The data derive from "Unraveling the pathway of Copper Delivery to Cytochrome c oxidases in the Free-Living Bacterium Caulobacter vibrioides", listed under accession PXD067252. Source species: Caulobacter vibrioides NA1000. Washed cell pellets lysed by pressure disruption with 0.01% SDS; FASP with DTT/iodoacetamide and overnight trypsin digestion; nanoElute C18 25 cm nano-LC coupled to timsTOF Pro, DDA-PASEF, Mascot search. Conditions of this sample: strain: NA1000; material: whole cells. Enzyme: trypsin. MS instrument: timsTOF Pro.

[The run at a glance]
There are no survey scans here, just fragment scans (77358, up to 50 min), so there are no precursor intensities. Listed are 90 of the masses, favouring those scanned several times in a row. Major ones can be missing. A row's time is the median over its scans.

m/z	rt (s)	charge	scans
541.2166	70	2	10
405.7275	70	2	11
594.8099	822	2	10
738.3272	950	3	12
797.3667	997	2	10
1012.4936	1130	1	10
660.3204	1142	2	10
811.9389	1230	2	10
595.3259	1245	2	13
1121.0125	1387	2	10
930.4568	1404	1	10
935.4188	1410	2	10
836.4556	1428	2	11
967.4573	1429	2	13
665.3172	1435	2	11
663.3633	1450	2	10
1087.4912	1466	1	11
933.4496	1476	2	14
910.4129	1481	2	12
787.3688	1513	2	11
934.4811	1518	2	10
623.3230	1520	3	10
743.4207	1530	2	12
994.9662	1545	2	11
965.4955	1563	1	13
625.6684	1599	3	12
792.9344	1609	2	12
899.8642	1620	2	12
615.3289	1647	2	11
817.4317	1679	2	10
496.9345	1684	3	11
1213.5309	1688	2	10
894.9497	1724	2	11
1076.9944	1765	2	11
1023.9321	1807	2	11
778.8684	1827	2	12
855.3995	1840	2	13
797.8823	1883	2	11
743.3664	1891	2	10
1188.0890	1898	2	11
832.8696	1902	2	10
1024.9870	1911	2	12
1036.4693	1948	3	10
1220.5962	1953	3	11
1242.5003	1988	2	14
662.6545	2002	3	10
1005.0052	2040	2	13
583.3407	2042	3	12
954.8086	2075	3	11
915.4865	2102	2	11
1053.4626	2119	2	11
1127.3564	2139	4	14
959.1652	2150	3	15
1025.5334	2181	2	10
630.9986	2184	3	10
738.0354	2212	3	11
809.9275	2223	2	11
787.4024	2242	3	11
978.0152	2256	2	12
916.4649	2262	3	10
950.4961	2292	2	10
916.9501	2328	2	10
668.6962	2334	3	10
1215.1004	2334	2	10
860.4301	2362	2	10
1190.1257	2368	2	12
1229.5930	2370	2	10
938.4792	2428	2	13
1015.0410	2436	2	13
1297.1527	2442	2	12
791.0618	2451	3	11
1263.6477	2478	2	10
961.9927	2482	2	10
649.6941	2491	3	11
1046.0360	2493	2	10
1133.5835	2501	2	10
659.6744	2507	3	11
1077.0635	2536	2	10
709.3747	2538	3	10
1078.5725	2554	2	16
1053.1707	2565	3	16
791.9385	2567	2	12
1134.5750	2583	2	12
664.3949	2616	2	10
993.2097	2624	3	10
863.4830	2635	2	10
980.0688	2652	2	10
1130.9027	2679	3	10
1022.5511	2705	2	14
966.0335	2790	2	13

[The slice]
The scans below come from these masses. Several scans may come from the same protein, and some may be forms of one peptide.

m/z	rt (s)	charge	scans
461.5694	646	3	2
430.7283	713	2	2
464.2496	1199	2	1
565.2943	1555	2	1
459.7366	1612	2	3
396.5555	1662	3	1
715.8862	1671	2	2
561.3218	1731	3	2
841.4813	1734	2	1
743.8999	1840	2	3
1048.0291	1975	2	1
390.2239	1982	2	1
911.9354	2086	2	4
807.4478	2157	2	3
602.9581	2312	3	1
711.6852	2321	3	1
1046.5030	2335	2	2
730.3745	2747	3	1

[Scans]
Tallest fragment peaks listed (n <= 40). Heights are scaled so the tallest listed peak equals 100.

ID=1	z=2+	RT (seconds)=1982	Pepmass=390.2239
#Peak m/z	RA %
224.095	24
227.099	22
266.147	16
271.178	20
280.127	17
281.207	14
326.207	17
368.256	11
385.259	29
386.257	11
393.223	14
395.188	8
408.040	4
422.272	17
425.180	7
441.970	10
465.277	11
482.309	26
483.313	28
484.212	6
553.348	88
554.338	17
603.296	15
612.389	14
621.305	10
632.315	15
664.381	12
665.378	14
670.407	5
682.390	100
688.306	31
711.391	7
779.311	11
Best candidate: (ac)-SPPAPLR
Assignment confidence: 85%
Marked peaks: 227.10 -> b2 | 266.15 -> internal PPA | 271.18 -> y2-17 | 385.26 -> y3 | 395.19 -> b4 | 553.35 -> y5

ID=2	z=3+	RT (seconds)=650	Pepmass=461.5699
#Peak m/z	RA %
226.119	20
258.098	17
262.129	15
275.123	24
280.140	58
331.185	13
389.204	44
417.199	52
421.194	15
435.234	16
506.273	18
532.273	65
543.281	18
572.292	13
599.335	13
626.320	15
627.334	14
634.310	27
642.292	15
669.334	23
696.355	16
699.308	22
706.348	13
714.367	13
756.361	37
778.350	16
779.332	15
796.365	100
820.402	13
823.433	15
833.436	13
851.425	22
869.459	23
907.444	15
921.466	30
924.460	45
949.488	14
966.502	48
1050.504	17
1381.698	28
Best candidate: AAHHPISHAEANK
Assignment confidence: 99%
Marked peaks: 262.13 -> b3-18 | 275.12 -> internal HH | 280.14 -> b3 | 389.20 -> a4 | 417.20 -> b4 | 435.23 -> y8(2+) | 506.27 -> internal PISHA | 532.27 -> y5 | 543.28 -> y10-18(2+) | 627.33 -> b6 | 669.33 -> y6 | 696.36 -> b7-18 | 714.37 -> b7 | 756.36 -> y7 | 823.43 -> a8 | 851.43 -> b8 | 869.46 -> y8 | 949.49 -> y9-17 | 966.50 -> y9

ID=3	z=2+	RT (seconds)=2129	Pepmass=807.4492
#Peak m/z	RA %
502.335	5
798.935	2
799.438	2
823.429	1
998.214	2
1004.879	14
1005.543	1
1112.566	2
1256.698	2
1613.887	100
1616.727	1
Best candidate: NIEIIEREDLITR
Assignment confidence: 60%
Marked peaks: 502.34 -> y4 | 798.94 -> prec-17(2+) | 799.44 -> prec-17(2+) isotope | 1112.57 -> b9 | 1613.89 -> prec

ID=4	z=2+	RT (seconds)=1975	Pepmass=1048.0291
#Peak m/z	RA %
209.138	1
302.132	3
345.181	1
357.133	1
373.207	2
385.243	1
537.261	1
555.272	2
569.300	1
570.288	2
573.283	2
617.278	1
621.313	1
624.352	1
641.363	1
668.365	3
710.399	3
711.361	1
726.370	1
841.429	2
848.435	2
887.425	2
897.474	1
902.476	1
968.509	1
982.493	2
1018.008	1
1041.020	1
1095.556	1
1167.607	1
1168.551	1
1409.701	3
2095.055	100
Best candidate: VSDVATIGWAQQEPTHVTR
Assignment confidence: 90%
Marked peaks: 302.13 -> b3 | 555.27 -> b6-18 | 573.28 -> b6 | 668.37 -> b7-18 | 710.40 -> y6 | 897.47 -> y16(2+) | 982.49 -> b10-18 | 1095.56 -> y9 | 1409.70 -> y12 | 2095.06 -> prec

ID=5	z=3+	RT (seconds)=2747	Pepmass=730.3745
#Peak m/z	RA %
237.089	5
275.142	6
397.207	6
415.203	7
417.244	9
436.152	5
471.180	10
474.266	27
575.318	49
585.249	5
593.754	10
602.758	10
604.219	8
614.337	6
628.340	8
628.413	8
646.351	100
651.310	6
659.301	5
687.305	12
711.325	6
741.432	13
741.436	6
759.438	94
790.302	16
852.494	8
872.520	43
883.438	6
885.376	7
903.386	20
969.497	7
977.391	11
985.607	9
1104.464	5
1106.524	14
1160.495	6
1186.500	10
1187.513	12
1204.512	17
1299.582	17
Best candidate: TDSGQDWIAETIIIATGAQAK
Assignment confidence: 99%
Marked peaks: 417.24 -> y4 | 471.18 -> b5-18 | 474.27 -> y5 | 575.32 -> y6 | 604.22 -> b6 | 628.34 -> y7-18 | 646.35 -> y7 | 741.43 -> y8-18 | 759.44 -> y8 | 790.30 -> b7 | 872.52 -> y9 | 885.38 -> b8-18 | 903.39 -> b8 | 985.61 -> y10 | 1186.50 -> b11-18 | 1187.51 -> b11-18 isotope | 1204.51 -> b11 | 1299.58 -> b12-18

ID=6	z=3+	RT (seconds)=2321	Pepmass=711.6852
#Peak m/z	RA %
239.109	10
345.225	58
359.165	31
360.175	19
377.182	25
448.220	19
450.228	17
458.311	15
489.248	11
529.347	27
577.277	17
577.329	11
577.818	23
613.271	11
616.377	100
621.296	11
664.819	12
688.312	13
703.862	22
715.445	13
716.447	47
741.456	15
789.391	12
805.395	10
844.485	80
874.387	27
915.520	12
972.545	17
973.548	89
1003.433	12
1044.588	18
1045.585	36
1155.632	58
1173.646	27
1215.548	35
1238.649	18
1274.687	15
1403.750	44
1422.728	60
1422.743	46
Best candidate: AIETGSFVLAAAQGGFHEDGR
Assignment confidence: 60%
Marked peaks: 613.27 -> y5 | 664.82 -> y13(2+) | 805.40 -> b8 | 874.39 -> y8 | 1215.55 -> y12
Probably co-isolated: FTQAGAEVSALLGR, 2+, precursor 710.38. Ions: 345.23 -> y3 | 377.18 -> b3 | 448.22 -> b4 | 458.31 -> y4 | 529.35 -> y5 | 616.38 -> y6 | 715.45 -> y7 | 844.49 -> y8 | 915.52 -> y9 | 972.55 -> y10

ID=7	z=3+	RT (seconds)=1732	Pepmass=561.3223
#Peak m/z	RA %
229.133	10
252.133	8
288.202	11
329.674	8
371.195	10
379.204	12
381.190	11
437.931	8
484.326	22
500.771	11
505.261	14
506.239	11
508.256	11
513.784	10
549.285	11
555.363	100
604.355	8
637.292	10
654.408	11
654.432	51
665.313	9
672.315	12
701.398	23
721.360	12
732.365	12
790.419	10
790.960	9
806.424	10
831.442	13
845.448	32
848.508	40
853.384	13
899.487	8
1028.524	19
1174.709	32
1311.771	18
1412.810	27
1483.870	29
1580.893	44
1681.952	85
Best candidate: TPATHAAALGHVAPLVR
Assignment confidence: 99%
Marked peaks: 252.13 -> b3-18 | 371.20 -> b4 | 381.19 -> internal ATHA | 484.33 -> y4 | 508.26 -> b5 | 555.36 -> y5 | 654.43 -> y6 | 721.36 -> b8 | 790.96 -> y16(2+) | 848.51 -> y8 | 1028.52 -> b11 | 1174.71 -> y12 | 1311.77 -> y13 | 1412.81 -> y14 | 1483.87 -> y15 | 1580.89 -> y16 | 1681.95 -> prec

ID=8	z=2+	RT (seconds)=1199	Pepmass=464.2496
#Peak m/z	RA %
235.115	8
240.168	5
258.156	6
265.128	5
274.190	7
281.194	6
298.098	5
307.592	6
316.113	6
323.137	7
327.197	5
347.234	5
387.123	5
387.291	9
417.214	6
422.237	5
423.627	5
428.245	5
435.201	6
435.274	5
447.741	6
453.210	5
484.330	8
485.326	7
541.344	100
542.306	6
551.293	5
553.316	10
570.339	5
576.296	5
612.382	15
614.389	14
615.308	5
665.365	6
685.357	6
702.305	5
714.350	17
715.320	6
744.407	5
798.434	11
Best candidate: EGEAGPIVR
Assignment confidence: 99%
Marked peaks: 274.19 -> y2 | 298.10 -> b3-18 | 316.11 -> b3 | 484.33 -> y4 | 541.34 -> y5 | 612.38 -> y6 | 798.43 -> y8

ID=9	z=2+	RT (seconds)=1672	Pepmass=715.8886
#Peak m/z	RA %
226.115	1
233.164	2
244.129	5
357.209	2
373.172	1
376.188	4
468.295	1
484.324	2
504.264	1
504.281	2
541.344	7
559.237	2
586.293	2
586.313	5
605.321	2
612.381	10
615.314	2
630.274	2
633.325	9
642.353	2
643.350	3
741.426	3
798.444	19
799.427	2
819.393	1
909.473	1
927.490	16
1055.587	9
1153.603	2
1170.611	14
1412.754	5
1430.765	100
Against scan 8, the neutral mass is about 503.28 Da heavier. Recurring here: that scan's y4, y5, y6 and y8. Shifted by that mass: scan 8's b3 to 819.39 (b7 here).
Best candidate: FLDKEGEAGPIVR
Assignment confidence: 99%
Marked peaks: 233.16 -> a2 | 244.13 -> internal DK | 373.17 -> internal DKE | 376.19 -> b3 | 484.32 -> y4 | 504.28 -> b4 | 541.34 -> y5 | 612.38 -> y6 | 615.31 -> b5-18 | 633.33 -> b5 | 642.35 -> y12(2+) | 741.43 -> y7 | 798.44 -> y8 | 819.39 -> b7 | 909.47 -> y9-18 | 927.49 -> y9 | 1055.59 -> y10 | 1170.61 -> y11 | 1430.77 -> prec

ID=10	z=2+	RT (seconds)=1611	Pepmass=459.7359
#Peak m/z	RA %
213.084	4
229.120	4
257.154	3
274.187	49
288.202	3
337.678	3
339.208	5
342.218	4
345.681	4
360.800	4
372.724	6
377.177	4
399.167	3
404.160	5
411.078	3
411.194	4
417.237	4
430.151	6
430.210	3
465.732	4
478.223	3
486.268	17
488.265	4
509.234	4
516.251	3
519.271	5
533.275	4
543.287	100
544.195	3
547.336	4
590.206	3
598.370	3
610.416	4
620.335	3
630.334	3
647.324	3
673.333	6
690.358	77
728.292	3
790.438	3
Best candidate: EVFGPDVR
Assignment confidence: 95%
Marked peaks: 229.12 -> b2 | 274.19 -> y2 | 345.68 -> y6(2+) | 486.27 -> y4 | 543.29 -> y5 | 673.33 -> y6-17 | 690.36 -> y6

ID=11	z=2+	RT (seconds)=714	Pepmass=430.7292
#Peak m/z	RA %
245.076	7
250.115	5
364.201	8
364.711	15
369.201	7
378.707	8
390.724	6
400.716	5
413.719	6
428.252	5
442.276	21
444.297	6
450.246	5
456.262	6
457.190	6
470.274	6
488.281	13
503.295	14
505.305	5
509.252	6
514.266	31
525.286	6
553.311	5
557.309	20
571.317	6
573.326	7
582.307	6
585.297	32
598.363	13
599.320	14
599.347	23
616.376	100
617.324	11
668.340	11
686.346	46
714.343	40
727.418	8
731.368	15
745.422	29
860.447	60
Best candidate: DELRAEK
Assignment confidence: 99%
Marked peaks: 245.08 -> b2 | 470.27 -> internal ELRA | 503.30 -> y4 | 514.27 -> b4 | 557.31 -> a5 | 585.30 -> b5 | 598.36 -> y5-18 | 599.35 -> y5-17 | 616.38 -> y5 | 686.35 -> a6 | 714.34 -> b6 | 727.42 -> y6-18 | 745.42 -> y6 | 860.45 -> prec

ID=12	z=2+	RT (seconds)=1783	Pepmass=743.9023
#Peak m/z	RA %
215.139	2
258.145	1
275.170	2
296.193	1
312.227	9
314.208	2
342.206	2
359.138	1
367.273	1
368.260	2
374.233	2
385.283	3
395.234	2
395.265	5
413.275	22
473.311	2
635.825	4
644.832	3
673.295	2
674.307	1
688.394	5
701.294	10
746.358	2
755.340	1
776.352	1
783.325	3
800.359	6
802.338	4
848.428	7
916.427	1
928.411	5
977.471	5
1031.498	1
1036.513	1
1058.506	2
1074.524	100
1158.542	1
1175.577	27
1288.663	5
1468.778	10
Best candidate: VVLTPEC(cam)TNVVQK
Assignment confidence: 99%
Marked peaks: 215.14 -> internal LT | 258.15 -> y2-17 | 275.17 -> y2 | 312.23 -> b3 | 314.21 -> internal VLT | 374.23 -> y3 | 385.28 -> a4 | 395.27 -> b4-18 | 413.28 -> b4 | 473.31 -> y4 | 635.83 -> y11-18(2+) | 644.83 -> y11(2+) | 688.39 -> y6 | 701.29 -> internal PEC(cam)TNV | 848.43 -> y7 | 977.47 -> y8 | 1074.52 -> y9 | 1158.54 -> y10-17 | 1175.58 -> y10 | 1288.66 -> y11

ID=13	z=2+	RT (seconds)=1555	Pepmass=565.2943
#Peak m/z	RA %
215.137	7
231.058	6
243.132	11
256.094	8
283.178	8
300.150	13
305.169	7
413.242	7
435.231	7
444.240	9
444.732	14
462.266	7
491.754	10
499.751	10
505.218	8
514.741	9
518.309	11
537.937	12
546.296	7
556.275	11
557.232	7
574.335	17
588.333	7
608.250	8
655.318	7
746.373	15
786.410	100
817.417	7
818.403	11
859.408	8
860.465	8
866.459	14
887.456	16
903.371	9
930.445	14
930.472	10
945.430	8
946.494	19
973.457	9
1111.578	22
Best candidate: IETPDGASLAR
Assignment confidence: 90%
Marked peaks: 215.14 -> a2 | 243.13 -> b2 | 435.23 -> y9-18(2+) | 444.24 -> y9(2+) | 499.75 -> y10-18(2+) | 574.34 -> y6 | 786.41 -> y8 | 887.46 -> y9

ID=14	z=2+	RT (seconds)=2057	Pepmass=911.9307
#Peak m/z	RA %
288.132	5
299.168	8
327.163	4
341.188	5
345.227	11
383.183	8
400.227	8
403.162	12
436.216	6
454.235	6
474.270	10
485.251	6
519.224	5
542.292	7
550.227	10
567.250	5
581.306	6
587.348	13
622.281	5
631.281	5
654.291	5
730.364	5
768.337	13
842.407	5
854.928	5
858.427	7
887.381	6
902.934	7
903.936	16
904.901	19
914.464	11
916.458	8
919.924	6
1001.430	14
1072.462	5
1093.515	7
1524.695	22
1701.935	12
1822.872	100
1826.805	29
Best candidate: QAVTAAGMGC(cam)M(ox)AALEAVR
Assignment confidence: 90%
Marked peaks: 299.17 -> b3 | 345.23 -> y3 | 400.23 -> b4 | 454.24 -> b5-17 | 474.27 -> y4 | 542.29 -> b6 | 581.31 -> b7-18 | 587.35 -> y5 | 730.36 -> b8 | 902.93 -> prec-18(2+) | 1093.52 -> y10 | 1524.70 -> y15 | 1822.87 -> prec

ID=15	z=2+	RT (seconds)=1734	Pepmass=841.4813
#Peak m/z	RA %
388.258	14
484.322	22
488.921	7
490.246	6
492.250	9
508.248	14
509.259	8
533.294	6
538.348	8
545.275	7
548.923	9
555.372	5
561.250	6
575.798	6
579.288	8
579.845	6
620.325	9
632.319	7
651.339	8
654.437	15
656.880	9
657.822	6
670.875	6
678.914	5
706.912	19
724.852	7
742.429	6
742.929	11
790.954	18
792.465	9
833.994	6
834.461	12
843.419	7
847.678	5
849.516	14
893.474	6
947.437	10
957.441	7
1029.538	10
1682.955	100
Same neutral mass as scan 7, at another charge and at about the same time. The peaks in common include that scan's b5, y4, y5, y6 and y16(2+).
Best candidate: TPATHAAALGHVAPLVR
Assignment confidence: 99%
Marked peaks: 484.32 -> y4 | 490.25 -> b5-18 | 508.25 -> b5 | 555.37 -> y5 | 579.29 -> b6 | 632.32 -> b7-18 | 654.44 -> y6 | 706.91 -> y14(2+) | 742.43 -> y15(2+) | 742.93 -> y15(2+) isotope | 790.95 -> y16(2+) | 834.46 -> b9

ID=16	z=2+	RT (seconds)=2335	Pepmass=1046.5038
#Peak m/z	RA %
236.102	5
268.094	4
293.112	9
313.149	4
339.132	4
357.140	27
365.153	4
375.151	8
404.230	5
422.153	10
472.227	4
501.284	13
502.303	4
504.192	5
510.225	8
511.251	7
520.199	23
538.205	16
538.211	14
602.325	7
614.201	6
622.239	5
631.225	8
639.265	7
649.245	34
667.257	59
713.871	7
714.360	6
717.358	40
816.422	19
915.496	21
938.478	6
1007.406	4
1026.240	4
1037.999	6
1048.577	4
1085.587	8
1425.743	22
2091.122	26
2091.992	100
Best candidate: ESSAYEPGDAAVVVDTPWAK
Assignment confidence: 99%
Marked peaks: 293.11 -> internal YE | 357.14 -> b4-18 | 375.15 -> b4 | 404.23 -> y3 | 501.28 -> y4 | 511.25 -> internal PGDAAV | 520.20 -> b5-18 | 538.21 -> b5 | 602.33 -> y5 | 639.27 -> a6 | 649.25 -> b6-18 | 667.26 -> b6 | 717.36 -> y6 | 816.42 -> y7 | 915.50 -> y8 | 938.48 -> y18(2+) | 1007.41 -> b10 | 1038.00 -> prec-17(2+) | 1085.59 -> y10 | 1425.74 -> y14 | 2091.99 -> prec

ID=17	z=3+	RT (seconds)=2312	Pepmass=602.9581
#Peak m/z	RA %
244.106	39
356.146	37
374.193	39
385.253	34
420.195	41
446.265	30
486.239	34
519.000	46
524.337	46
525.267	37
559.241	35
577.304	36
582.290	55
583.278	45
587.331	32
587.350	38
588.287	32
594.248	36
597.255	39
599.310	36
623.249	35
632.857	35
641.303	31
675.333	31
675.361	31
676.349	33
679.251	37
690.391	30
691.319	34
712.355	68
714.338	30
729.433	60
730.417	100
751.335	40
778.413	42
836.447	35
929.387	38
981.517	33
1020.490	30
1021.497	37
Best candidate: QAVTAAGMGC(cam)MAALEAVR
Assignment confidence: 60%
Marked peaks: 525.27 -> b6-17 | 582.29 -> b7-17 | 587.35 -> y5 | 599.31 -> b7 | 712.36 -> b8-18 | 729.43 -> y7 | 929.39 -> b10-18 | 1020.49 -> y9 | 1021.50 -> y9 isotope

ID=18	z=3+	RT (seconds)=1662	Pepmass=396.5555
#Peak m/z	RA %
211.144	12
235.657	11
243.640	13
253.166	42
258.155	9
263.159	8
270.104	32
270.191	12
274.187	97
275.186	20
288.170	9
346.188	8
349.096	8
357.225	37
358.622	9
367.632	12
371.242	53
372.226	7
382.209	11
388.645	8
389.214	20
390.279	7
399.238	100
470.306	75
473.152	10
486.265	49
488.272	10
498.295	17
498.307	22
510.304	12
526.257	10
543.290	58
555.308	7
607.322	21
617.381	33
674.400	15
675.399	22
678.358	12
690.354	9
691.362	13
Relative to scan 10, this peptide measures about 269.19 Da heavier. The peaks in common include scan 10's y2, y4, y5 and y6. Shifted by that mass: scan 10's b2 to 498.31 (b4 here).
Best candidate: LREVFGPDVR
Assignment confidence: 99%
Marked peaks: 243.64 -> y4(2+) | 253.17 -> b2-17 | 270.19 -> b2 | 274.19 -> y2 | 371.24 -> a3 | 382.21 -> b3-17 | 389.21 -> y3 | 399.24 -> b3 | 470.31 -> a4 | 486.27 -> y4 | 498.31 -> b4 | 526.26 -> y5-17 | 543.29 -> y5 | 690.35 -> y6

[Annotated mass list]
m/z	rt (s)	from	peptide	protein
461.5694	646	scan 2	AAHHPISHAEANK	Thioredoxin reductase (A0A0H3CAF0)
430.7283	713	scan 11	DELRAEK	Thioredoxin reductase (A0A0H3CAF0)
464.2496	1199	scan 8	EGEAGPIVR	Acetyl ornithine aminotransferase (A0A0H3CBV1)
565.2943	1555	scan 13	IETPDGASLAR	acrB5
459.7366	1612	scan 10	EVFGPDVR	cicA
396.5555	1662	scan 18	LREVFGPDVR	cicA
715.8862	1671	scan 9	FLDKEGEAGPIVR	Acetyl ornithine aminotransferase (A0A0H3CBV1)
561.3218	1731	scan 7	TPATHAAALGHVAPLVR	Carbon-nitrogen hydrolase family protein (A0A0H3C805)
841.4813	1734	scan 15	TPATHAAALGHVAPLVR	Carbon-nitrogen hydrolase family protein (A0A0H3C805)
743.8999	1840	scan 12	VVLTPEC(cam)TNVVQK	Carbon-nitrogen hydrolase family protein (A0A0H3C805)
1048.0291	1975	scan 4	VSDVATIGWAQQEPTHVTR	acrB5
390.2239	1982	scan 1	(ac)-SPPAPLR	Carbon-nitrogen hydrolase family protein (A0A0H3C805)
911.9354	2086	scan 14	QAVTAAGMGC(cam)M(ox)AALEAVR	Thioredoxin reductase (A0A0H3CAF0)
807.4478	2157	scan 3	NIEIIEREDLITR (uncertain)	Acetyl ornithine aminotransferase (A0A0H3CBV1), if the peptide is right
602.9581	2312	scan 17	QAVTAAGMGC(cam)MAALEAVR (uncertain)	Thioredoxin reductase (A0A0H3CAF0), if the peptide is right
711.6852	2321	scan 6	AIETGSFVLAAAQGGFHEDGR (uncertain)	Carbon-nitrogen hydrolase family protein (A0A0H3C805), if the peptide is right
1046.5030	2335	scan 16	ESSAYEPGDAAVVVDTPWAK	Carbon-nitrogen hydrolase family protein (A0A0H3C805)
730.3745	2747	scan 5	TDSGQDWIAETIIIATGAQAK	Thioredoxin reductase (A0A0H3CAF0)

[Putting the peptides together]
- Scans 1, 7, 12, 15 and 16: 4 peptides of Carbon-nitrogen hydrolase family protein (CCNA_00871, A0A0H3C805). These scans cover residues 2-8, 16-32, 41-53 and 140-159 of its 283 residues. Scan 6 may belong here too.
- Scans 2, 5, 11 and 14: 4 peptides of Thioredoxin reductase (CCNA_02964, A0A0H3CAF0). These scans cover residues 101-121, 182-188, 293-310 and 319-331 of its 335 residues. Scan 17 may belong here too.
- Scans 4 and 13: 2 peptides of Cation/multidrug efflux pump acrB5 (acrB5, A0A0H3CCP7). These scans cover residues 256-274 and 560-570 of its 1022 residues.
- Scans 8 and 9: 2 peptides of Acetyl ornithine aminotransferase (CCNA_03233, A0A0H3CBV1). These scans cover residues 398-410 of its 467 residues. Scan 3 may belong here too.
- Scans 10 and 18: 2 peptides of Protein CicA (cicA, B8GX15). These scans cover residues 182-191 of its 222 residues.